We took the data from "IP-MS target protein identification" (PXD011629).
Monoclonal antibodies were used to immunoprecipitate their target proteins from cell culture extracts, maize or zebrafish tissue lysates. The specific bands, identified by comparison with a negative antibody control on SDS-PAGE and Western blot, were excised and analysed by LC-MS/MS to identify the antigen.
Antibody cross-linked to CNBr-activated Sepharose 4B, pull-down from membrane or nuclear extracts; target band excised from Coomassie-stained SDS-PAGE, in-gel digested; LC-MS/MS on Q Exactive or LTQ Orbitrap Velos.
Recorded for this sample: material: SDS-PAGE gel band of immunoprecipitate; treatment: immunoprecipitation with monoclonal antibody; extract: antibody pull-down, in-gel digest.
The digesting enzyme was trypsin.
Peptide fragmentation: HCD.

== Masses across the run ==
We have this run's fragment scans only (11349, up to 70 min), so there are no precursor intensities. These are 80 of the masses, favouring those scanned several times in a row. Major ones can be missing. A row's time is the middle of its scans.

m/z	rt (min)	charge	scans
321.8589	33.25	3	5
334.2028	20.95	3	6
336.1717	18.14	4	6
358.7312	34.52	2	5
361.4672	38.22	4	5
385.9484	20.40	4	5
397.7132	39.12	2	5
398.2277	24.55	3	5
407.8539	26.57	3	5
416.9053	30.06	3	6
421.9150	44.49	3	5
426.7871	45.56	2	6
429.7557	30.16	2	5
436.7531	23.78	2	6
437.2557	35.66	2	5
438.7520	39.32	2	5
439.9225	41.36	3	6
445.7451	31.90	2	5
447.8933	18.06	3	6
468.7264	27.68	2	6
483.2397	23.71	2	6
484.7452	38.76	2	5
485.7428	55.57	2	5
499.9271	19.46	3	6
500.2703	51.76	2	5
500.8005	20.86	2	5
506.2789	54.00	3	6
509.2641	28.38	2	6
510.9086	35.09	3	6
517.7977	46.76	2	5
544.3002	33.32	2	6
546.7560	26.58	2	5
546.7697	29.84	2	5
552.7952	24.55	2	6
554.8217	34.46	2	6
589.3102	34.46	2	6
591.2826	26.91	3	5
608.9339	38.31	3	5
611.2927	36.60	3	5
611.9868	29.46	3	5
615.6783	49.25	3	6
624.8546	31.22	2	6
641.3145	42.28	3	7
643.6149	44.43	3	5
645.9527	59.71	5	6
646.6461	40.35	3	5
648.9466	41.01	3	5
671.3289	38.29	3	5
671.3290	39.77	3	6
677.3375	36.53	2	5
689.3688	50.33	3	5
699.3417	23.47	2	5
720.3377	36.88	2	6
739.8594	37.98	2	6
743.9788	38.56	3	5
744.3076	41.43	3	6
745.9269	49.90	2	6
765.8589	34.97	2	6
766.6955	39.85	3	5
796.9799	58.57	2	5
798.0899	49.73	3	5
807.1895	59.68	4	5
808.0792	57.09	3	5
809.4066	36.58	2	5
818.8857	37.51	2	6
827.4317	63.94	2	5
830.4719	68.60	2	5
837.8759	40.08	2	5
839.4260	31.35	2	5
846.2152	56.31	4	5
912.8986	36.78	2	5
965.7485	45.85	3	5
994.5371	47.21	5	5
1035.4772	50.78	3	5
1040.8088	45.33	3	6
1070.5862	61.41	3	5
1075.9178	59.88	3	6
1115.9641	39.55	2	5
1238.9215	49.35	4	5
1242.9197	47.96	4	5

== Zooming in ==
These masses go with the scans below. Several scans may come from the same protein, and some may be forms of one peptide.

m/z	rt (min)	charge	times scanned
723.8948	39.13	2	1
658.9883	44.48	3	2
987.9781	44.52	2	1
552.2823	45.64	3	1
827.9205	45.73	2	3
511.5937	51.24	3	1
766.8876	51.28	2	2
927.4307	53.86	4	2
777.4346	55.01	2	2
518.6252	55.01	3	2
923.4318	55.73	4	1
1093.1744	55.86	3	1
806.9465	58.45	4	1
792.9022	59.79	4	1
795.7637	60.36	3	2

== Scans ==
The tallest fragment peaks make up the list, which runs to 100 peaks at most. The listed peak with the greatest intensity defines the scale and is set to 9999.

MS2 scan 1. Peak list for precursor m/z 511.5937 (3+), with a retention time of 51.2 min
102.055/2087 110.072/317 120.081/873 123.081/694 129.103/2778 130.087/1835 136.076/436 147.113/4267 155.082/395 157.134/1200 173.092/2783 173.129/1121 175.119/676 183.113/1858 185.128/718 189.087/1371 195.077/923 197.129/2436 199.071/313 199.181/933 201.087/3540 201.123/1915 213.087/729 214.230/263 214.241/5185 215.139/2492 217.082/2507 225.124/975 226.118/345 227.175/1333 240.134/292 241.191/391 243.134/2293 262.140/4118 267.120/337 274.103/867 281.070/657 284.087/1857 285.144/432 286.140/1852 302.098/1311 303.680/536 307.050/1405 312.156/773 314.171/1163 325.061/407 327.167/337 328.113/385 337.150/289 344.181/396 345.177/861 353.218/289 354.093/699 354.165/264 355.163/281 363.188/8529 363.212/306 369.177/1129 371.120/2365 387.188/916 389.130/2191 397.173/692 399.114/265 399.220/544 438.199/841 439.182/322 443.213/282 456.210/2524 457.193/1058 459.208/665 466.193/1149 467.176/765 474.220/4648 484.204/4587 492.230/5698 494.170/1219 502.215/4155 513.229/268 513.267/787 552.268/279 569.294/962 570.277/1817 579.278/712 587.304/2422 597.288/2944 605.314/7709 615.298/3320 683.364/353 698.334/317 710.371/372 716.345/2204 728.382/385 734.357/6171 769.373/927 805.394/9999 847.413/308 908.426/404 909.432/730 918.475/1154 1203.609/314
Call: LSEGDLLAEIETDK [confident]
Source protein: Dihydrolipoyllysine-residue acetyltransferase component of pyruvate dehydrogenase complex, mitochondrial (DLAT, P10515, Homo sapiens)
Fragment assignments: 102.06 = Imm-E, 129.10 = y1-H2O, 130.09 = y1-NH3, 147.11 = y1, 157.13 = int(LA-CO), 173.09 = y3-H2O 2+, 173.13 = a2, 183.11 = b2-H2O, 185.13 = int(LA), 189.09 = int(SE-CO), 199.07 = int(SE-H2O), 199.18 = int(LL-CO), 201.09 = int(AE), 201.12 = b2, 215.14 = int(EI-CO), 217.08 = int(SE), 225.12 = int(EI-H2O), 227.18 = int(LL), 243.13 = int(EI), 262.14 = y2, 274.10 = int(SEG), 284.09 = int(EGD-H2O), 286.14 = int(GDL), 302.10 = int(EGD), 312.16 = b3-H2O, 314.17 = int(LAE), 344.18 = int(IET), 345.18 = y3-H2O, 363.19 = y3, 369.18 = b4-H2O, 387.19 = b4, 389.13 = int(SEGD), 443.21 = int(AEIE), 459.21 = int(IETD), 474.22 = y4-H2O, 484.20 = b5-H2O, 492.23 = y4, 502.22 = b5, 587.30 = y5-H2O, 597.29 = b6-H2O, 605.31 = y5, 615.30 = b6, 710.37 = b7-H2O, 716.35 = y6-H2O, 728.38 = b7, 734.36 = y6, 805.39 = y7, 918.48 = y8, 1203.61 = y11

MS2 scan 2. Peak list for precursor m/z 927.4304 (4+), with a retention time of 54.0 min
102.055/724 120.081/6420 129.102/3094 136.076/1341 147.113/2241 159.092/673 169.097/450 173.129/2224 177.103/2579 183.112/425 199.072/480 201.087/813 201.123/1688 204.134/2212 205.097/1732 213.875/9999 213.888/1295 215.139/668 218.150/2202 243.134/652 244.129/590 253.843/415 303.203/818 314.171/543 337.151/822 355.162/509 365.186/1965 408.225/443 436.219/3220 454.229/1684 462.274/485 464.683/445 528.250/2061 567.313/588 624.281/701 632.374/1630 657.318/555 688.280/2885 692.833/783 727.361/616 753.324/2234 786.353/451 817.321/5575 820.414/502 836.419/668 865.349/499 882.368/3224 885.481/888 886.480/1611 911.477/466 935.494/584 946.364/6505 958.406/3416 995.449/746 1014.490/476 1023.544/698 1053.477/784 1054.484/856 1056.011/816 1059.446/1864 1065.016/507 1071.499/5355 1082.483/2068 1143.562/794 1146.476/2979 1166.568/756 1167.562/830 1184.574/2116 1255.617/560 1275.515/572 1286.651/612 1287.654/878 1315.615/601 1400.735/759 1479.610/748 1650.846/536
Call: EGDKINEGDLIAEVETDKATVGFESLEEC(cam)YM(ox)AK [confident]
Source protein: Dihydrolipoyllysine-residue acetyltransferase component of pyruvate dehydrogenase complex, mitochondrial (DLAT, P10515, Homo sapiens)
Fragment assignments: 102.06 = a1, 120.08 = Imm-F, 129.10 = y1-H2O, 136.08 = Imm-Y, 147.11 = y1, 177.10 = int(GF-CO), 201.09 = int(AE), 201.12 = y2-NH3, 205.10 = int(GF), 215.14 = int(LE-CO), 218.15 = y2, 243.13 = int(LE), 244.13 = int(DK), 314.17 = int(IAE), 365.19 = y3, 464.68 = y7-H2O 2+, 528.25 = y4, 624.28 = y5-CH4SO, 657.32 = b6, 688.28 = y5, 692.83 = b13 2+, 753.32 = y6-CH4SO, 786.35 = b7, 817.32 = y6, 882.37 = y7-CH4SO, 946.36 = y7, 958.41 = b9, 995.45 = y8-CH4SO, 1014.49 = b19 2+, 1053.48 = b10-H2O, 1054.48 = b10-H2O M+1, 1056.01 = b20-H2O 2+, 1059.45 = y8, 1065.02 = b20 2+, 1071.50 = b10, 1082.48 = y9-CH4SO, 1146.48 = y9, 1166.57 = b11-H2O, 1167.56 = b11-NH3, 1184.57 = b11, 1255.62 = b12, 1275.52 = y10, 1315.62 = b25-H2O 2+, 1479.61 = y12

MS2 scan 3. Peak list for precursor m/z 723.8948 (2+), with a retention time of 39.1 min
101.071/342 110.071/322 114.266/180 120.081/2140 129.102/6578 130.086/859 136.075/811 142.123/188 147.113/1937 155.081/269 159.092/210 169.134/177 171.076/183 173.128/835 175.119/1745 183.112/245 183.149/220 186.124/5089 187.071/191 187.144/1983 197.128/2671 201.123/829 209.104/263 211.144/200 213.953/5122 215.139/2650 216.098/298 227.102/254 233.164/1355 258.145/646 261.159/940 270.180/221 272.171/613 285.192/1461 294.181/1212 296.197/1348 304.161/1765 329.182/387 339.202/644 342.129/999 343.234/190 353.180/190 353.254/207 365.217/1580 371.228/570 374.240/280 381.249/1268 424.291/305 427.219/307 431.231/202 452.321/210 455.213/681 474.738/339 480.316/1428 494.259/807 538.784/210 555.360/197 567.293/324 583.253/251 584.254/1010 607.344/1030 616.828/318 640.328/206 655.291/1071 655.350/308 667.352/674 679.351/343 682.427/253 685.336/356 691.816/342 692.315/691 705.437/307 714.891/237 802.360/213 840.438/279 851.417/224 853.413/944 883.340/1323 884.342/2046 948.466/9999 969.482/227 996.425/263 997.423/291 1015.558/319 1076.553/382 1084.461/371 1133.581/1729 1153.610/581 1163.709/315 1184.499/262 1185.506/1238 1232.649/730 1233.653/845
Call: ITVGKPEDIEAFK [confident]
Source protein: Dihydrolipoyllysine-residue acetyltransferase component of pyruvate dehydrogenase complex, mitochondrial (DLAT, P10515, Homo sapiens)
Fragment assignments: 120.08 = Imm-F, 129.10 = y1-H2O, 130.09 = y1-NH3, 147.11 = y1, 187.14 = a2, 197.13 = b2-H2O, 215.14 = b2, 258.15 = int(TVG), 285.19 = int(VGK), 294.18 = y2, 296.20 = b3-H2O, 342.13 = int(PED), 343.23 = a4, 365.22 = y3, 371.23 = b4, 455.21 = int(PEDI), 474.74 = y8 2+, 494.26 = y4, 538.78 = y9 2+, 567.29 = y10 2+, 584.25 = int(PEDIE), 607.34 = y5, 616.83 = y11 2+, 655.29 = int(PEDIEA), 667.35 = y12 2+, 714.89 = prec-H2O 2+, 840.44 = b8, 851.42 = y7, 948.47 = y8, 1076.55 = y9, 1133.58 = y10, 1153.61 = b11, 1232.65 = y11, 1233.65 = y11 M+1

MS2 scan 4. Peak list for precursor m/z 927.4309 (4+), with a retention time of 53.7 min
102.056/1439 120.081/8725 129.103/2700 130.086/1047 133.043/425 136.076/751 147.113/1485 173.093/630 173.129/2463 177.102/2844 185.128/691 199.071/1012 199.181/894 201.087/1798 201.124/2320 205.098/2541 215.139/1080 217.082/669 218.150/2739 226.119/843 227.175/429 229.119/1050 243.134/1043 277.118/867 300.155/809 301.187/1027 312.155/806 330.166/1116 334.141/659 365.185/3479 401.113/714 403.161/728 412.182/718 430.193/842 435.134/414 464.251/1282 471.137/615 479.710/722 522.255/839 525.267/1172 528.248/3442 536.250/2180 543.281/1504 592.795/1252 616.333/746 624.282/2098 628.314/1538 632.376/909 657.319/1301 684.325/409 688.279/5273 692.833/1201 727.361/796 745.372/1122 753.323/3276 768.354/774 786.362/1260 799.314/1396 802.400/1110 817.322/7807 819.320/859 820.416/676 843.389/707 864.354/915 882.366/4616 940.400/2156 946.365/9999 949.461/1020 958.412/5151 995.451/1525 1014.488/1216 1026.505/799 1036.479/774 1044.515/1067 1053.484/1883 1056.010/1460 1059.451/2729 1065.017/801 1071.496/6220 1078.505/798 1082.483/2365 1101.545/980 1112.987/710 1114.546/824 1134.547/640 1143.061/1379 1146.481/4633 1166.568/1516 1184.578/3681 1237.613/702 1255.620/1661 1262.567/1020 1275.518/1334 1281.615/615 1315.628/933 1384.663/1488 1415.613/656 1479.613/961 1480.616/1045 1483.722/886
The same precursor as scan 2 and at about the same time. The peaks in common include scan 2's y4, y5, y6, y7, y8, y9, y10 and y12.
Call: EGDKINEGDLIAEVETDKATVGFESLEEC(cam)YM(ox)AK [confident]
Source protein: Dihydrolipoyllysine-residue acetyltransferase component of pyruvate dehydrogenase complex, mitochondrial (DLAT, P10515, Homo sapiens)
Fragment assignments: 102.06 = a1, 120.08 = Imm-F, 129.10 = y1-H2O, 130.09 = y1-NH3, 133.04 = Imm-C(cam), 136.08 = Imm-Y, 147.11 = y1, 173.09 = int(AT), 177.10 = int(GF-CO), 185.13 = int(IA), 199.07 = int(TD-H2O), 199.18 = int(LI-CO), 201.09 = int(AE), 201.12 = y2-NH3, 205.10 = int(GF), 215.14 = int(LE-CO), 217.08 = int(TD), 218.15 = y2, 227.18 = int(LI), 229.12 = int(DL), 243.13 = int(LE), 277.12 = int(FE), 300.16 = int(AEV), 301.19 = y3-CH4SO, 312.16 = int(VET-H2O), 330.17 = int(VET), 334.14 = int(GFE), 365.19 = y3, 412.18 = b4-H2O, 430.19 = b4, 464.25 = y4-CH4SO, 471.14 = int(C(cam)YM(ox)), 479.71 = b9 2+, 525.27 = b5-H2O, 528.25 = y4, 536.25 = b10 2+, 543.28 = b5, 592.80 = b11 2+, 624.28 = y5-CH4SO, 628.31 = b12 2+, 657.32 = b6, 684.33 = b13-NH3 2+, 688.28 = y5, 692.83 = b13 2+, 753.32 = y6-CH4SO, 768.35 = b7-H2O, 786.36 = b7, 799.31 = y6-H2O, 817.32 = y6, 843.39 = b8, 882.37 = y7-CH4SO, 940.40 = b9-H2O, 946.37 = y7, 958.41 = b9, 995.45 = y8-CH4SO, 1014.49 = b19 2+, 1053.48 = b10-H2O, 1056.01 = b20-H2O 2+, 1059.45 = y8, 1065.02 = b20 2+, 1071.50 = b10, 1082.48 = y9-CH4SO, 1114.55 = b21 2+, 1134.55 = b22-NH3 2+, 1143.06 = b22 2+, 1146.48 = y9, 1166.57 = b11-H2O, 1184.58 = b11, 1237.61 = b12-H2O, 1255.62 = b12, 1275.52 = y10, 1315.63 = b25-H2O 2+, 1384.66 = b13, 1415.61 = y12-CH4SO, 1479.61 = y12, 1480.62 = y12 M+1, 1483.72 = b14

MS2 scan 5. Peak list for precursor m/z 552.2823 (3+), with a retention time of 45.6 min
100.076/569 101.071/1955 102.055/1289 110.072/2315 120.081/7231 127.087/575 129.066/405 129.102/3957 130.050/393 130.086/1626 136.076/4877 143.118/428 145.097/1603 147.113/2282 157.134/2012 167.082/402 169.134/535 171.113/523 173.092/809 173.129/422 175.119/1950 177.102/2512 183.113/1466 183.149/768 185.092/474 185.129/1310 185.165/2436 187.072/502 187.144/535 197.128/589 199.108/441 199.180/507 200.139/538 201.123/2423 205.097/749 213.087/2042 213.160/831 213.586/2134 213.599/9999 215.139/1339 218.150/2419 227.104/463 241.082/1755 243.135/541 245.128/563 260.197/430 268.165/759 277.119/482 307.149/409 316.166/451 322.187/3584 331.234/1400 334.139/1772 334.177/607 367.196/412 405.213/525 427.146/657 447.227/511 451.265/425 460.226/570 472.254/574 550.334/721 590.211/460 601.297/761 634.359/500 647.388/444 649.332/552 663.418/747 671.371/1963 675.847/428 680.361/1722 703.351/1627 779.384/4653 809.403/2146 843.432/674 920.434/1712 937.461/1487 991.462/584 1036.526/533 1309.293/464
Call: ATIGFEVQEEGYLAK [confident]
Source protein: Dihydrolipoyllysine-residue acetyltransferase component of pyruvate dehydrogenase complex, mitochondrial (DLAT, P10515, Homo sapiens)
Fragment assignments: 101.07 = Imm-Q, 102.06 = Imm-E, 120.08 = Imm-F, 129.10 = y1-H2O, 130.09 = y1-NH3, 136.08 = Imm-Y, 145.10 = a2, 147.11 = y1, 173.09 = b2, 200.14 = y2-H2O, 201.12 = y2-NH3, 218.15 = y2, 268.17 = b3-H2O, 331.23 = y3, 334.14 = int(GFE), 334.18 = int(GYL), 405.21 = int(GYLA), 447.23 = int(IGFE), 460.23 = y8-H2O 2+, 472.25 = b5-H2O, 601.30 = b6-H2O, 680.36 = y6, 809.40 = y7, 920.43 = y8-NH3, 937.46 = y8, 1036.53 = y9

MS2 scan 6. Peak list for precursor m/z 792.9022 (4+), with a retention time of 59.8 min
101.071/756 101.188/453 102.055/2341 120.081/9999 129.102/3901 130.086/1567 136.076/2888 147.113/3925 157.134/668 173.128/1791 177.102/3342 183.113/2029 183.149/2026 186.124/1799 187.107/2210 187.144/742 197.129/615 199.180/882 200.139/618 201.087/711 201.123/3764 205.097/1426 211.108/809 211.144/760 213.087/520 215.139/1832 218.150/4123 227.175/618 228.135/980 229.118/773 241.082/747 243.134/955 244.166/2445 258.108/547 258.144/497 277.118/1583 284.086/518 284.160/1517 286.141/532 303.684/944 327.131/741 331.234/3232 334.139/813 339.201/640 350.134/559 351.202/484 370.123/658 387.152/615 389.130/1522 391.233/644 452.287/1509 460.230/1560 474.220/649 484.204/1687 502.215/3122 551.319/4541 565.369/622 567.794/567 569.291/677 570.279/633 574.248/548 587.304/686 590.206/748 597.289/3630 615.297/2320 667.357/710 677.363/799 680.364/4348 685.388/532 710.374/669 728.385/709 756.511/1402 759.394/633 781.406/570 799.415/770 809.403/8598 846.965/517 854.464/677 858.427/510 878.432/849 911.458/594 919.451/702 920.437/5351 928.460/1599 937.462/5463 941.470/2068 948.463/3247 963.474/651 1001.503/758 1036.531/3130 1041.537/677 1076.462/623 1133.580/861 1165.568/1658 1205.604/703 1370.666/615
Relative to scan 5, the neutral mass is about 1513.75 Da heavier. The peaks in common include scan 5's y1, y2, y3, y6, y7, y8 and y9.
Call: LSEGDLLAEIETDKATIGFEVQEEGYLAK [confident]
Source protein: Dihydrolipoyllysine-residue acetyltransferase component of pyruvate dehydrogenase complex, mitochondrial (DLAT, P10515, Homo sapiens)
Fragment assignments: 101.07 = Imm-Q, 102.06 = Imm-E, 120.08 = Imm-F, 129.10 = y1-H2O, 130.09 = y1-NH3, 136.08 = Imm-Y, 147.11 = y1, 173.13 = a2, 177.10 = int(GF-CO), 183.11 = b2-H2O, 187.14 = int(TI-CO), 197.13 = int(TI-H2O), 199.18 = int(LL-CO), 200.14 = y2-H2O, 201.09 = int(AE), 201.12 = b2, 205.10 = int(GF), 215.14 = int(TI), 218.15 = y2, 227.18 = int(LL), 228.14 = int(VQ), 229.12 = int(DL), 243.13 = int(EI), 258.11 = int(QE), 277.12 = int(FE), 286.14 = int(GDL), 331.23 = y3, 334.14 = int(GFE), 350.13 = int(EGY), 387.15 = int(QEE), 389.13 = int(SEGD), 460.23 = y8-H2O 2+, 474.22 = a5, 484.20 = b5-H2O, 502.22 = b5, 551.32 = y5, 587.30 = a6, 597.29 = b6-H2O, 615.30 = b6, 680.36 = y6, 710.37 = b7-H2O, 728.39 = b7, 781.41 = b8-H2O, 799.42 = b8, 809.40 = y7, 919.45 = y8-H2O, 920.44 = y8-NH3, 928.46 = b9, 937.46 = y8, 1036.53 = y9, 1041.54 = b10, 1165.57 = y10

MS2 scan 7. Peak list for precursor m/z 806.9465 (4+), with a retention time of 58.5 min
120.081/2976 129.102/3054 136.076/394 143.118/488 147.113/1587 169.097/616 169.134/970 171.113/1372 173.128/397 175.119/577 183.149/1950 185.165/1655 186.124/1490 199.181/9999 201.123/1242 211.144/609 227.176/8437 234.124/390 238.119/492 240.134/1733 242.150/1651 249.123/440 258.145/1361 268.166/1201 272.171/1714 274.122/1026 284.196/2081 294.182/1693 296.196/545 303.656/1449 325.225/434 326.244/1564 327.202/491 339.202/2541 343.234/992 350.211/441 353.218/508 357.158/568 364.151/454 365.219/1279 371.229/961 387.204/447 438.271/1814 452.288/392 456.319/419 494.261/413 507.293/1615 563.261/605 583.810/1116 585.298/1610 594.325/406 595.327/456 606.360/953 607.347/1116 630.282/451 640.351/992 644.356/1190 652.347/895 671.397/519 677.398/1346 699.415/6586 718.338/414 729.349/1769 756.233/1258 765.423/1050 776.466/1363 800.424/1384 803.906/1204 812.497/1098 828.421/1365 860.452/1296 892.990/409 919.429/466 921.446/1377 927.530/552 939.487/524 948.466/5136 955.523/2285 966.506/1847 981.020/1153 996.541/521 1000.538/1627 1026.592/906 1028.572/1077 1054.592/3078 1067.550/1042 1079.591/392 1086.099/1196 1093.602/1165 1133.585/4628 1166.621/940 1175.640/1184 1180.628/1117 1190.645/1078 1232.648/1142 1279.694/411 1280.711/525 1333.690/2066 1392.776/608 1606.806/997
Against scan 3, the neutral mass is about 1777.98 Da heavier. Recurring here: that scan's y1, y2, y3, y4, y5, y8, y10 and y11.
Call: ILVAEGTRDVPIGAIIC(cam)ITVGKPEDIEAFK [confident]
Source protein: Dihydrolipoyllysine-residue acetyltransferase component of pyruvate dehydrogenase complex, mitochondrial (DLAT, P10515, Homo sapiens)
Fragment assignments: 120.08 = Imm-F, 129.10 = y1-H2O, 147.11 = y1, 199.18 = a2, 227.18 = b2, 240.13 = int(TVG-H2O), 242.15 = int(IGA), 258.15 = int(TVG), 268.17 = int(PIG), 284.20 = int(LVA), 294.18 = y2, 326.24 = b3, 339.20 = int(PIGA), 365.22 = y3, 371.23 = int(ITVG), 387.20 = int(IIC(cam)), 452.29 = int(PIGAI), 494.26 = y4, 607.35 = y5, 803.91 = y14 2+, 860.45 = y15 2+, 927.53 = a9, 948.47 = y8, 955.52 = b9, 981.02 = y18 2+, 1026.59 = a10, 1028.57 = y19-H2O 2+, 1054.59 = b10, 1086.10 = y20 2+, 1133.59 = y10, 1232.65 = y11, 1333.69 = y12, 1392.78 = b14, 1606.81 = y14

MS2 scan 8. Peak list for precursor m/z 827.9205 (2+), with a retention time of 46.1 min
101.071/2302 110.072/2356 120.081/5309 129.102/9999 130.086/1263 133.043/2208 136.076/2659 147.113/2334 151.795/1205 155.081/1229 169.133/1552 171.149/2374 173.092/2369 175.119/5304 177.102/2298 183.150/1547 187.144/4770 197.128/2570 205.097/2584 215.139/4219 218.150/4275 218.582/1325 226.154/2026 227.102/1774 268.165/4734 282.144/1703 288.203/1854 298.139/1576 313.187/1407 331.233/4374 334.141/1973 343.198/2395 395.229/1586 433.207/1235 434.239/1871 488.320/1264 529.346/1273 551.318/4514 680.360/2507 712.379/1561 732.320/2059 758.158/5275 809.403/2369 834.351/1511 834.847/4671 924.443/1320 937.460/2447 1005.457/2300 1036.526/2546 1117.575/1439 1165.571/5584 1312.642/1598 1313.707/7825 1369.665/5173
Same neutral mass as scan 5, at another charge and at about the same time. Recurring here: scan 5's b2, y1, y2, y3, y6, y7, y8 and y9.
Call: ATIGFEVQEEGYLAK [confident]
Source protein: Dihydrolipoyllysine-residue acetyltransferase component of pyruvate dehydrogenase complex, mitochondrial (DLAT, P10515, Homo sapiens)
Fragment assignments: 101.07 = Imm-Q, 120.08 = Imm-F, 129.10 = y1-H2O, 130.09 = y1-NH3, 136.08 = Imm-Y, 147.11 = y1, 155.08 = b2-H2O, 173.09 = b2, 218.15 = y2, 268.17 = b3-H2O, 331.23 = y3, 334.14 = int(GFE), 343.20 = b4, 433.21 = int(GFEV), 551.32 = y5, 680.36 = y6, 809.40 = y7, 937.46 = y8, 1036.53 = y9, 1165.57 = y10, 1312.64 = y11, 1369.67 = y12

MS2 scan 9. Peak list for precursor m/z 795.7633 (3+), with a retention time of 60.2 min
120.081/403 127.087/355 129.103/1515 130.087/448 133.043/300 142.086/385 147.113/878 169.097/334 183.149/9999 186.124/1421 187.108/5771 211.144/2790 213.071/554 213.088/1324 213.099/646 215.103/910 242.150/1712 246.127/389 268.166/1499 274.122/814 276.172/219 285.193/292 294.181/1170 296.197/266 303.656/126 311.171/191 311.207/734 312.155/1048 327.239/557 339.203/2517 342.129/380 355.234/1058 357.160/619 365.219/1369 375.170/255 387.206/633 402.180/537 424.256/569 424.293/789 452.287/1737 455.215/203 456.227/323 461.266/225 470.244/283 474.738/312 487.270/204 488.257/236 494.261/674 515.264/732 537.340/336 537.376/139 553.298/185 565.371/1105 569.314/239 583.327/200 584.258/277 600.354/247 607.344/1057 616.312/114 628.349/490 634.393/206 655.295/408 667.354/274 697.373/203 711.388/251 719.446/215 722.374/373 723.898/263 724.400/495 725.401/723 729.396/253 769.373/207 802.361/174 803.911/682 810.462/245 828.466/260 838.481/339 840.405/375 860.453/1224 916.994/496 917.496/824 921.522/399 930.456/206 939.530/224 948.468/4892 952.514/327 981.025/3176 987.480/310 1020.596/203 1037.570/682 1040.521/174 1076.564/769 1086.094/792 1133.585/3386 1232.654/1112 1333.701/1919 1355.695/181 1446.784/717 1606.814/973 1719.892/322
Compared with scan 7, this peptide measures about 839.49 Da lighter. Recurring here: that scan's y10, y11, y12, y14, y14 2+, y15 2+, y18 2+ and y20 2+. Shifted by that mass: that scan's b10 to 215.10 (b2 here), b14 to 553.30 (b6 here).
Call: DVPIGAIIC(cam)ITVGKPEDIEAFK [confident]
Source protein: Dihydrolipoyllysine-residue acetyltransferase component of pyruvate dehydrogenase complex, mitochondrial (DLAT, P10515, Homo sapiens)
Fragment assignments: 120.08 = Imm-F, 129.10 = y1-H2O, 130.09 = y1-NH3, 133.04 = Imm-C(cam), 147.11 = y1, 183.15 = int(PI-CO), 186.12 = int(GK), 187.11 = a2, 211.14 = int(PI), 215.10 = b2, 242.15 = int(IGA), 246.13 = int(IC(cam)-CO), 268.17 = int(PIG), 274.12 = int(IC(cam)), 276.17 = y2-H2O, 285.19 = int(VGK), 294.18 = y2, 312.16 = b3, 339.20 = int(PIGA), 342.13 = int(PED), 355.23 = int(IGAI), 357.16 = int(C(cam)IT-H2O), 365.22 = y3, 375.17 = int(C(cam)IT), 387.21 = int(IIC(cam)), 452.29 = int(PIGAI), 455.22 = int(PEDI), 474.74 = y8 2+, 488.26 = int(IC(cam)IT), 494.26 = y4, 553.30 = b6, 565.37 = int(PIGAII), 584.26 = int(PEDIE), 607.34 = y5, 655.30 = int(PEDIEA), 667.35 = y12 2+, 722.37 = y6, 723.90 = y13 2+, 724.40 = y20 3+, 803.91 = y14 2+, 860.45 = y15 2+, 916.99 = y16 2+, 917.50 = y16 2+ M+1, 930.46 = y8-H2O, 948.47 = y8, 952.51 = y17 2+, 981.03 = y18 2+, 1037.57 = y19 2+, 1076.56 = y9, 1086.09 = y20 2+, 1133.59 = y10, 1232.65 = y11, 1333.70 = y12, 1446.78 = y13, 1606.81 = y14, 1719.89 = y15

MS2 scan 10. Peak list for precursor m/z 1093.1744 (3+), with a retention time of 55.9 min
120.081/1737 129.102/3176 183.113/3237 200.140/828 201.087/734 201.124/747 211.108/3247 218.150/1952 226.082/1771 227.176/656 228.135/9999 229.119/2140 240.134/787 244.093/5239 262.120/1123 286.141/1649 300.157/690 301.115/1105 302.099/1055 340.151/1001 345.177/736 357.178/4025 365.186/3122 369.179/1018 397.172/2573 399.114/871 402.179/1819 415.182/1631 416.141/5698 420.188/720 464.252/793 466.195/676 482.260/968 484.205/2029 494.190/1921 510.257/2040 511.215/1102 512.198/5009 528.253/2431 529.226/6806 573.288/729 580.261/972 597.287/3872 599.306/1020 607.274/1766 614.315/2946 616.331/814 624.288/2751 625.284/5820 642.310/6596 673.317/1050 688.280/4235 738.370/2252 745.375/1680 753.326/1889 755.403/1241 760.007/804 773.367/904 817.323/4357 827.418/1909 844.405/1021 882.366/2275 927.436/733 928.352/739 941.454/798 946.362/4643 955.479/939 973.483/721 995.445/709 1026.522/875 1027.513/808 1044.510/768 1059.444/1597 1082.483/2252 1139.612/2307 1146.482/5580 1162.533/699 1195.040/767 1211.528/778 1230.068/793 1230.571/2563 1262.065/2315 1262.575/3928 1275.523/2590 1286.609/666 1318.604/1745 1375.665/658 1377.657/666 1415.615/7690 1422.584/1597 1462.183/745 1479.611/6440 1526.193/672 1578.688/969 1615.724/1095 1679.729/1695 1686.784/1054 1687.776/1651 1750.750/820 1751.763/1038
Relative to scan 2, this peptide measures about 429.19 Da lighter. The peaks in common include that scan's y4, y5, y6, y7, y8, y9, y10 and y12. Moved by the same mass: scan 2's b9 to 529.23 (b5 here), b10 to 642.31 (b6 here).
Call: INEGDLIAEVETDKATVGFESLEEC(cam)YM(ox)AK [confident]
Source protein: Dihydrolipoyllysine-residue acetyltransferase component of pyruvate dehydrogenase complex, mitochondrial (DLAT, P10515, Homo sapiens)
Fragment assignments: 120.08 = Imm-F, 129.10 = y1-H2O, 200.14 = a2, 201.09 = int(AE), 201.12 = y2-NH3, 211.11 = b2-NH3, 218.15 = y2, 226.08 = int(NE-H2O), 227.18 = int(LI), 228.14 = b2, 229.12 = int(DL), 244.09 = int(NE), 286.14 = int(GDL), 300.16 = int(AEV), 301.12 = int(NEG), 302.10 = int(EGD), 340.15 = b3-NH3, 345.18 = int(TDK), 357.18 = b3, 365.19 = y3, 397.17 = b4-NH3, 415.18 = int(EGDL), 416.14 = int(NEGD), 464.25 = y4-CH4SO, 511.22 = b5-H2O, 512.20 = b5-NH3, 528.25 = y4, 529.23 = b5, 614.32 = a6, 624.29 = b6-H2O, 625.28 = b6-NH3, 642.31 = b6, 688.28 = y5, 738.37 = b7-NH3, 753.33 = y6-CH4SO, 755.40 = b7, 817.32 = y6, 882.37 = y7-CH4SO, 928.35 = y7-H2O, 946.36 = y7, 955.48 = b9, 995.45 = y8-CH4SO, 1059.44 = y8, 1082.48 = y9-CH4SO, 1146.48 = y9, 1211.53 = y10-CH4SO, 1230.07 = y22-CH4SO 2+, 1262.07 = y22 2+, 1262.58 = y22 2+ M+1, 1275.52 = y10, 1286.61 = b24-H2O 2+, 1318.60 = y23 2+, 1375.67 = b25 2+, 1415.62 = y12-CH4SO, 1422.58 = y11, 1479.61 = y12, 1578.69 = y13, 1615.72 = y14-CH4SO, 1679.73 = y14, 1750.75 = y15, 1751.76 = y15 M+1

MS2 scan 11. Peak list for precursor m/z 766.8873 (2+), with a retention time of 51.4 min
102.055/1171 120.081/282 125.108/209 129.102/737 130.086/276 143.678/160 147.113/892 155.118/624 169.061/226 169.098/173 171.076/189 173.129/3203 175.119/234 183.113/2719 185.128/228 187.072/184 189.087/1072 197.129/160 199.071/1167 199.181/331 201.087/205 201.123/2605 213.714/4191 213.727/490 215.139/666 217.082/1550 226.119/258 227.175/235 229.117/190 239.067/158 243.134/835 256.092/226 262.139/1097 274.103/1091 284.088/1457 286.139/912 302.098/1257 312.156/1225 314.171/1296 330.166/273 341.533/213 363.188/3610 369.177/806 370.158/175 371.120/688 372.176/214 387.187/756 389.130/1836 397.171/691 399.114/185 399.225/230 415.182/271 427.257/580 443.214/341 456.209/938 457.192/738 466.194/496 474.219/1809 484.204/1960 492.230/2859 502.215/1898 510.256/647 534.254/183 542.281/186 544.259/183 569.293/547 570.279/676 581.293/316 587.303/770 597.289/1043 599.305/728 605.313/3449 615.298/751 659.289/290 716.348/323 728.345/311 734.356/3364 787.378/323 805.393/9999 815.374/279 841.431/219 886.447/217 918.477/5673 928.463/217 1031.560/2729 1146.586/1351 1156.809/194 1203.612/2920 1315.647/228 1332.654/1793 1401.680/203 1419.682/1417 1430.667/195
Same neutral mass as scan 1, at another charge and at about the same time. Recurring here: that scan's y2, y3, y4, y5, y6, y7, y8 and y11.
Call: LSEGDLLAEIETDK [confident]
Source protein: Dihydrolipoyllysine-residue acetyltransferase component of pyruvate dehydrogenase complex, mitochondrial (DLAT, P10515, Homo sapiens)
Fragment assignments: 102.06 = Imm-E, 129.10 = y1-H2O, 130.09 = y1-NH3, 147.11 = y1, 169.06 = int(EG-H2O), 173.13 = a2, 183.11 = b2-H2O, 185.13 = int(LA), 187.07 = int(EG), 189.09 = int(SE-CO), 199.07 = int(SE-H2O), 199.18 = int(LL-CO), 201.09 = int(AE), 201.12 = b2, 215.14 = int(EI-CO), 217.08 = int(SE), 227.18 = int(LL), 229.12 = int(DL), 243.13 = int(EI), 256.09 = int(SEG-H2O), 262.14 = y2, 274.10 = int(SEG), 284.09 = int(EGD-H2O), 286.14 = int(GDL), 302.10 = int(EGD), 312.16 = b3-H2O, 314.17 = int(LAE), 330.17 = b3, 363.19 = y3, 369.18 = b4-H2O, 372.18 = int(EIE), 387.19 = b4, 389.13 = int(SEGD), 399.23 = int(GDLL), 415.18 = int(EGDL), 427.26 = int(LLAE), 443.21 = int(AEIE), 474.22 = y4-H2O, 484.20 = b5-H2O, 492.23 = y4, 502.22 = b5, 587.30 = y5-H2O, 597.29 = b6-H2O, 605.31 = y5, 615.30 = b6, 716.35 = y6-H2O, 734.36 = y6, 787.38 = y7-H2O, 805.39 = y7, 918.48 = y8, 928.46 = b9, 1031.56 = y9, 1146.59 = y10, 1203.61 = y11, 1332.65 = y12, 1401.68 = y13-H2O, 1419.68 = y13

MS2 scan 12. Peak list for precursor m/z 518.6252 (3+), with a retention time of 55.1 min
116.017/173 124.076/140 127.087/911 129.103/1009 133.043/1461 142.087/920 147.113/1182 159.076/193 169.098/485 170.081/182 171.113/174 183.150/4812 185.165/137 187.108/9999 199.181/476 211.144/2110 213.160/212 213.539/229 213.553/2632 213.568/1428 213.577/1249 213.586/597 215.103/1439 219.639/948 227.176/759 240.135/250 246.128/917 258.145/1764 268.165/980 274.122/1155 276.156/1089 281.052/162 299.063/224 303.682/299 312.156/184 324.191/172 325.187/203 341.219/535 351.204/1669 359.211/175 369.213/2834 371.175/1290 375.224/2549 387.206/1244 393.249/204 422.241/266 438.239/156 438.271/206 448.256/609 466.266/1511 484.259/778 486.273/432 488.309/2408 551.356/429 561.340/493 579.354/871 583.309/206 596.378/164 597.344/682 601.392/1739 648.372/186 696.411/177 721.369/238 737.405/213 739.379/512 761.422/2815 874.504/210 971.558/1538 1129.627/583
Call: DVPLGTPLC(cam)IIVEK [confident]
Source protein: Dihydrolipoyllysine-residue acetyltransferase component of pyruvate dehydrogenase complex, mitochondrial (DLAT, P10515, Homo sapiens)
Fragment assignments: 129.10 = y1-H2O, 133.04 = Imm-C(cam), 147.11 = y1, 159.08 = int(GT), 171.11 = int(LG), 183.15 = int(PL-CO), 185.17 = int(IV-CO), 187.11 = a2, 199.18 = int(II-CO), 211.14 = int(PL), 213.16 = int(IV), 215.10 = b2, 227.18 = int(II), 246.13 = int(LC(cam)-CO), 258.15 = y2-H2O, 268.17 = int(PLG), 274.12 = int(LC(cam)), 276.16 = y2, 312.16 = b3, 369.21 = int(PLGT), 371.18 = int(PLC(cam)), 375.22 = y3, 387.21 = int(LC(cam)I), 466.27 = int(PLGTP), 484.26 = int(PLC(cam)I), 486.27 = int(C(cam)IIV), 488.31 = y4, 579.35 = int(PLGTPL), 583.31 = b6, 597.34 = int(PLC(cam)II), 601.39 = y5, 696.41 = int(PLC(cam)IIV), 761.42 = y6, 874.50 = y7, 971.56 = y8, 1129.63 = y10

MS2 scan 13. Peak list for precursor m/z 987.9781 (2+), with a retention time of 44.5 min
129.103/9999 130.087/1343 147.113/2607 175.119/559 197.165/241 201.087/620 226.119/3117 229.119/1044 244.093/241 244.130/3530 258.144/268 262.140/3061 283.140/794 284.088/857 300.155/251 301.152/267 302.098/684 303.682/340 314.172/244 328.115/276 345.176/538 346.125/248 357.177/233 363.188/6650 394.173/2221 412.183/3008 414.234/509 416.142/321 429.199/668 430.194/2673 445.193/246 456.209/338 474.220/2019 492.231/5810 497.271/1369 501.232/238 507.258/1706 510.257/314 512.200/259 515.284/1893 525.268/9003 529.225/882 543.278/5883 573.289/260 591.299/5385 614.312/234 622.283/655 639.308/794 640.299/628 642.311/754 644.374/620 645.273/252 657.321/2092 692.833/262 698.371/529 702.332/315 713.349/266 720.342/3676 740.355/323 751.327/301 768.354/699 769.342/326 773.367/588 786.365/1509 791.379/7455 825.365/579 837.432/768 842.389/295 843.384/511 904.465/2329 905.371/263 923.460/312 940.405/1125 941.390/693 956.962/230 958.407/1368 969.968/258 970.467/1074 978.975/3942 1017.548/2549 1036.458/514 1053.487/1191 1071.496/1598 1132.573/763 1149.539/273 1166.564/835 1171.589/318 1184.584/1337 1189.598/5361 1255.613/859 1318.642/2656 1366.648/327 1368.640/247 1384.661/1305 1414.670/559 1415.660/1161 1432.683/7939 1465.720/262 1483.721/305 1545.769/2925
Against scan 2, this peptide measures about 1731.75 Da lighter. Recurring here: that scan's b6, b7, b9, b10, b11, b12, b13 2+ and y1.
Call: EGDKINEGDLIAEVETDK [confident]
Source protein: Dihydrolipoyllysine-residue acetyltransferase component of pyruvate dehydrogenase complex, mitochondrial (DLAT, P10515, Homo sapiens)
Fragment assignments: 129.10 = y1-H2O, 130.09 = y1-NH3, 147.11 = y1, 201.09 = int(AE), 229.12 = int(DL), 244.09 = int(NE), 244.13 = y2-H2O, 262.14 = y2, 284.09 = b3-H2O, 300.16 = int(AEV), 301.15 = int(GDK), 302.10 = b3, 314.17 = int(IAE), 328.12 = int(ETD-H2O), 345.18 = y3-H2O, 346.13 = int(ETD), 357.18 = int(INE), 363.19 = y3, 412.18 = b4-H2O, 414.23 = int(GDKI), 416.14 = int(NEGD), 429.20 = int(AEVE), 430.19 = b4, 445.19 = int(VETD), 474.22 = y4-H2O, 492.23 = y4, 515.28 = a5, 525.27 = b5-H2O, 543.28 = b5, 573.29 = y5-H2O, 591.30 = y5, 639.31 = b6-H2O, 640.30 = b6-NH3, 657.32 = b6, 692.83 = b13 2+, 702.33 = y6-H2O, 720.34 = y6, 768.35 = b7-H2O, 769.34 = b7-NH3, 773.37 = y7-H2O, 786.37 = b7, 791.38 = y7, 837.43 = y15 2+, 843.38 = b8, 904.47 = y8, 923.46 = y17 2+, 940.41 = b9-H2O, 941.39 = b9-NH3, 958.41 = b9, 978.98 = prec-H2O 2+, 1017.55 = y9, 1053.49 = b10-H2O, 1071.50 = b10, 1132.57 = y10, 1166.56 = b11-H2O, 1171.59 = y11-H2O, 1184.58 = b11, 1189.60 = y11, 1255.61 = b12, 1318.64 = y12, 1366.65 = b13-H2O, 1384.66 = b13, 1414.67 = y13-H2O, 1415.66 = y13-NH3, 1432.68 = y13, 1465.72 = b14-H2O, 1483.72 = b14, 1545.77 = y14

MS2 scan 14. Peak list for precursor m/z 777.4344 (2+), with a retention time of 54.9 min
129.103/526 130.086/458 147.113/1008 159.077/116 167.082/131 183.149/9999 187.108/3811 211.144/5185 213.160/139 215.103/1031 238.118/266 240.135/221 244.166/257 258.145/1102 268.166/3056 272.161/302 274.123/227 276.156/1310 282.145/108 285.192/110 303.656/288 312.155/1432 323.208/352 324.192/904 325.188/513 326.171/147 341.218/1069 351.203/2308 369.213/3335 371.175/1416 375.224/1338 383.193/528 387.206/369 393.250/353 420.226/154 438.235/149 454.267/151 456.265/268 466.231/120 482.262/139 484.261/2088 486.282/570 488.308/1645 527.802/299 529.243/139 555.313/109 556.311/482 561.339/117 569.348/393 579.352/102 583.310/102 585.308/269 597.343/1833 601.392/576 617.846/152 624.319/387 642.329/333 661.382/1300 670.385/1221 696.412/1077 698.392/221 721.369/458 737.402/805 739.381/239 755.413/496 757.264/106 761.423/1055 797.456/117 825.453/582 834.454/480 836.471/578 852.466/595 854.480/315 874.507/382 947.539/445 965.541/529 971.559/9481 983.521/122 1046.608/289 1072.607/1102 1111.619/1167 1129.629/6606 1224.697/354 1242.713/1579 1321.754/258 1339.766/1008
Same neutral mass as scan 12, in a different charge state and at about the same time. Shared peaks include that scan's y2, y3, y4, y5, y6, y7, y8 and y10.
Call: DVPLGTPLC(cam)IIVEK [confident]
Source protein: Dihydrolipoyllysine-residue acetyltransferase component of pyruvate dehydrogenase complex, mitochondrial (DLAT, P10515, Homo sapiens)
Fragment assignments: 129.10 = y1-H2O, 130.09 = y1-NH3, 147.11 = y1, 159.08 = int(GT), 183.15 = int(PL-CO), 187.11 = a2, 211.14 = int(PL), 213.16 = int(IV), 215.10 = b2, 258.15 = y2-H2O, 268.17 = int(PLG), 272.16 = int(LGT), 274.12 = int(LC(cam)), 276.16 = y2, 312.16 = b3, 369.21 = int(PLGT), 371.18 = int(PLC(cam)), 375.22 = y3, 387.21 = int(LC(cam)I), 454.27 = a5, 482.26 = b5, 484.26 = int(PLC(cam)I), 486.28 = y8 2+, 488.31 = y4, 527.80 = y9-H2O 2+, 555.31 = a6, 556.31 = y10-H2O 2+, 579.35 = int(PLGTPL), 583.31 = b6, 597.34 = int(PLC(cam)II), 601.39 = y5, 661.38 = y12-H2O 2+, 670.39 = y12 2+, 696.41 = int(PLC(cam)IIV), 761.42 = y6, 874.51 = y7, 971.56 = y8, 1072.61 = y9, 1111.62 = y10-H2O, 1129.63 = y10, 1224.70 = y11-H2O, 1242.71 = y11, 1321.75 = y12-H2O, 1339.77 = y12

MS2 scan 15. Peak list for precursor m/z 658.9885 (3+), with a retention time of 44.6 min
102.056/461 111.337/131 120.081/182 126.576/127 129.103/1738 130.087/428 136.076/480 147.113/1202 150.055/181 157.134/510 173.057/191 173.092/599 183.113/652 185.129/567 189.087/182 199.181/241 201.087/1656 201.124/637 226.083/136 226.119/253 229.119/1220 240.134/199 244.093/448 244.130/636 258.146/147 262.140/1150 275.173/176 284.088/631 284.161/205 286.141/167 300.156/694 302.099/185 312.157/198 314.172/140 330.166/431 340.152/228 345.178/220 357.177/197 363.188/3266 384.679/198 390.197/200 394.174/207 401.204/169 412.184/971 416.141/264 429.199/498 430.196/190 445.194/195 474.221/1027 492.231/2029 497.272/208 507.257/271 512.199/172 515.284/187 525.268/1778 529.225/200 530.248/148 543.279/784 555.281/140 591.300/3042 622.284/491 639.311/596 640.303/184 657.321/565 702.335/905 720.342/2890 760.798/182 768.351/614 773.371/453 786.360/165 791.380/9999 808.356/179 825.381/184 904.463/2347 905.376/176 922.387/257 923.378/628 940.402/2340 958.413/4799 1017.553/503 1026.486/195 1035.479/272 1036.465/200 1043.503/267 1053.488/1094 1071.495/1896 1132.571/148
Same neutral mass as scan 13, in a different charge state and at about the same time. The peaks in common include scan 13's y3, y4, y5, y6, y7, y8, y9 and y10.
Call: EGDKINEGDLIAEVETDK [confident]
Source protein: Dihydrolipoyllysine-residue acetyltransferase component of pyruvate dehydrogenase complex, mitochondrial (DLAT, P10515, Homo sapiens)
Fragment assignments: 102.06 = a1, 129.10 = y1-H2O, 130.09 = y1-NH3, 147.11 = y1, 157.13 = int(IA-CO), 173.06 = int(GD), 173.09 = y3-H2O 2+, 185.13 = int(IA), 201.09 = int(AE), 201.12 = int(DL-CO), 226.08 = int(NE-H2O), 229.12 = int(DL), 244.09 = int(NE), 244.13 = y2-H2O, 262.14 = y2, 284.09 = b3-H2O, 286.14 = int(GDL), 300.16 = int(AEV), 302.10 = b3, 312.16 = int(VET-H2O), 314.17 = int(IAE), 330.17 = int(VET), 345.18 = y3-H2O, 357.18 = int(INE), 363.19 = y3, 384.68 = b7-H2O 2+, 412.18 = b4-H2O, 416.14 = int(NEGD), 429.20 = int(AEVE), 430.20 = b4, 445.19 = int(VETD), 474.22 = y4-H2O, 492.23 = y4, 515.28 = a5, 525.27 = b5-H2O, 543.28 = b5, 591.30 = y5, 639.31 = b6-H2O, 657.32 = b6, 702.34 = y6-H2O, 720.34 = y6, 768.35 = b7-H2O, 786.36 = b7, 791.38 = y7, 825.38 = b8-H2O, 904.46 = y8, 940.40 = b9-H2O, 958.41 = b9, 1017.55 = y9, 1043.50 = a10, 1053.49 = b10-H2O, 1071.50 = b10, 1132.57 = y10

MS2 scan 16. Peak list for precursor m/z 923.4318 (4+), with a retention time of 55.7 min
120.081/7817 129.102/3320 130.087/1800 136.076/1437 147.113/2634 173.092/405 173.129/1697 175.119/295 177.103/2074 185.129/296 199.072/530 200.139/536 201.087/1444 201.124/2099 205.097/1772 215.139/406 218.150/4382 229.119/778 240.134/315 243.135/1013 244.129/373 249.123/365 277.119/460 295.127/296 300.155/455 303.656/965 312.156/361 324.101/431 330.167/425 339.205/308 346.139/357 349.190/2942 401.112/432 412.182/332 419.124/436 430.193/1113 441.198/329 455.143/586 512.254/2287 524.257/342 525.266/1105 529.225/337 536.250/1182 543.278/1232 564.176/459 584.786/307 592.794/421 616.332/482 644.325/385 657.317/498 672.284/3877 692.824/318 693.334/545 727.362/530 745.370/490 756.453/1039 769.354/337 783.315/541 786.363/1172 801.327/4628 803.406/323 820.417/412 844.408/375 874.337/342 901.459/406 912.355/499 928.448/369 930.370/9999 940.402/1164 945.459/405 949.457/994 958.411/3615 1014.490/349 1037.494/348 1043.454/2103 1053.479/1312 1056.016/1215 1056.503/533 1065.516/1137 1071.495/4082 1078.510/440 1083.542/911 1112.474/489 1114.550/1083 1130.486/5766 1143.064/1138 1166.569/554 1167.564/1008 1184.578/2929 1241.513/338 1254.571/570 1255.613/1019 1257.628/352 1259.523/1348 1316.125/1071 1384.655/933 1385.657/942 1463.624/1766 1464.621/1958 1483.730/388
Compared with scan 2, this peptide measures about 15.99 Da lighter. Recurring here: scan 2's b7, b9, b10, b11, b12, b19 2+, y1 and y2. Moved by the same mass: that scan's y3 to 349.19, y4 to 512.25, y5 to 672.28, y6 to 801.33, y7 to 930.37.
Call: EGDKINEGDLIAEVETDKATVGFESLEEC(cam)YMAK [confident]
Source protein: Dihydrolipoyllysine-residue acetyltransferase component of pyruvate dehydrogenase complex, mitochondrial (DLAT, P10515, Homo sapiens)
Fragment assignments: 120.08 = Imm-F, 129.10 = y1-H2O, 130.09 = y1-NH3, 136.08 = Imm-Y, 147.11 = y1, 173.09 = int(AT), 177.10 = int(GF-CO), 185.13 = int(IA), 200.14 = y2-H2O, 201.09 = int(AE), 201.12 = y2-NH3, 205.10 = int(GF), 215.14 = int(LE-CO), 218.15 = y2, 229.12 = int(DL), 243.14 = int(LE), 244.13 = int(DK), 249.12 = int(FE-CO), 277.12 = int(FE), 300.16 = int(AEV), 312.16 = int(VET-H2O), 324.10 = int(C(cam)Y), 330.17 = int(VET), 349.19 = y3, 401.11 = int(EEC(cam)-H2O), 412.18 = b4-H2O, 419.12 = int(EEC(cam)), 430.19 = b4, 455.14 = int(C(cam)YM), 512.25 = y4, 525.27 = b5-H2O, 536.25 = b10 2+, 543.28 = b5, 592.79 = b11 2+, 657.32 = b6, 672.28 = y5, 783.32 = y6-H2O, 786.36 = b7, 801.33 = y6, 912.36 = y7-H2O, 930.37 = y7, 940.40 = b9-H2O, 958.41 = b9, 1014.49 = b19 2+, 1043.45 = y8, 1053.48 = b10-H2O, 1056.02 = b20-H2O 2+, 1056.50 = b20-NH3 2+, 1071.50 = b10, 1112.47 = y9-H2O, 1114.55 = b21 2+, 1130.49 = y9, 1143.06 = b22 2+, 1166.57 = b11-H2O, 1184.58 = b11, 1241.51 = y10-H2O, 1255.61 = b12, 1259.52 = y10, 1316.13 = b25-NH3 2+, 1384.66 = b13, 1385.66 = b13 M+1, 1463.62 = y12, 1464.62 = y12 M+1, 1483.73 = b14

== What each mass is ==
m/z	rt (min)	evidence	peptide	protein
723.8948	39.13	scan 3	ITVGKPEDIEAFK	DLAT
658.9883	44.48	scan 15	EGDKINEGDLIAEVETDK	DLAT
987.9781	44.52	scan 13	EGDKINEGDLIAEVETDK	DLAT
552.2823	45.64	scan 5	ATIGFEVQEEGYLAK	DLAT
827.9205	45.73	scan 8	ATIGFEVQEEGYLAK	DLAT
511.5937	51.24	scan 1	LSEGDLLAEIETDK	DLAT
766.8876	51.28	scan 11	LSEGDLLAEIETDK	DLAT
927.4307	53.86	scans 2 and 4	EGDKINEGDLIAEVETDKATVGFESLEEC(cam)YM(ox)AK	DLAT
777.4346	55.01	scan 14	DVPLGTPLC(cam)IIVEK	DLAT
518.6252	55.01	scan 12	DVPLGTPLC(cam)IIVEK	DLAT
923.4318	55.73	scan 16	EGDKINEGDLIAEVETDKATVGFESLEEC(cam)YMAK	DLAT
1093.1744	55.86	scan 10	INEGDLIAEVETDKATVGFESLEEC(cam)YM(ox)AK	DLAT
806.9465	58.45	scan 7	ILVAEGTRDVPIGAIIC(cam)ITVGKPEDIEAFK	DLAT
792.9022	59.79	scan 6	LSEGDLLAEIETDKATIGFEVQEEGYLAK	DLAT
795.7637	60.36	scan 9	DVPIGAIIC(cam)ITVGKPEDIEAFK	DLAT

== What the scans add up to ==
- Scans 1, 2, 3, 4, 5, 6, 7, 8, 9, 10, 11, 12, 13, 14, 15 and 16: 10 peptides of Dihydrolipoyllysine-residue acetyltransferase component of pyruvate dehydrogenase complex, mitochondrial (DLAT, P10515, Homo sapiens). These scans cover residues 115-177, 246-274 and 283-296 of its 647 residues.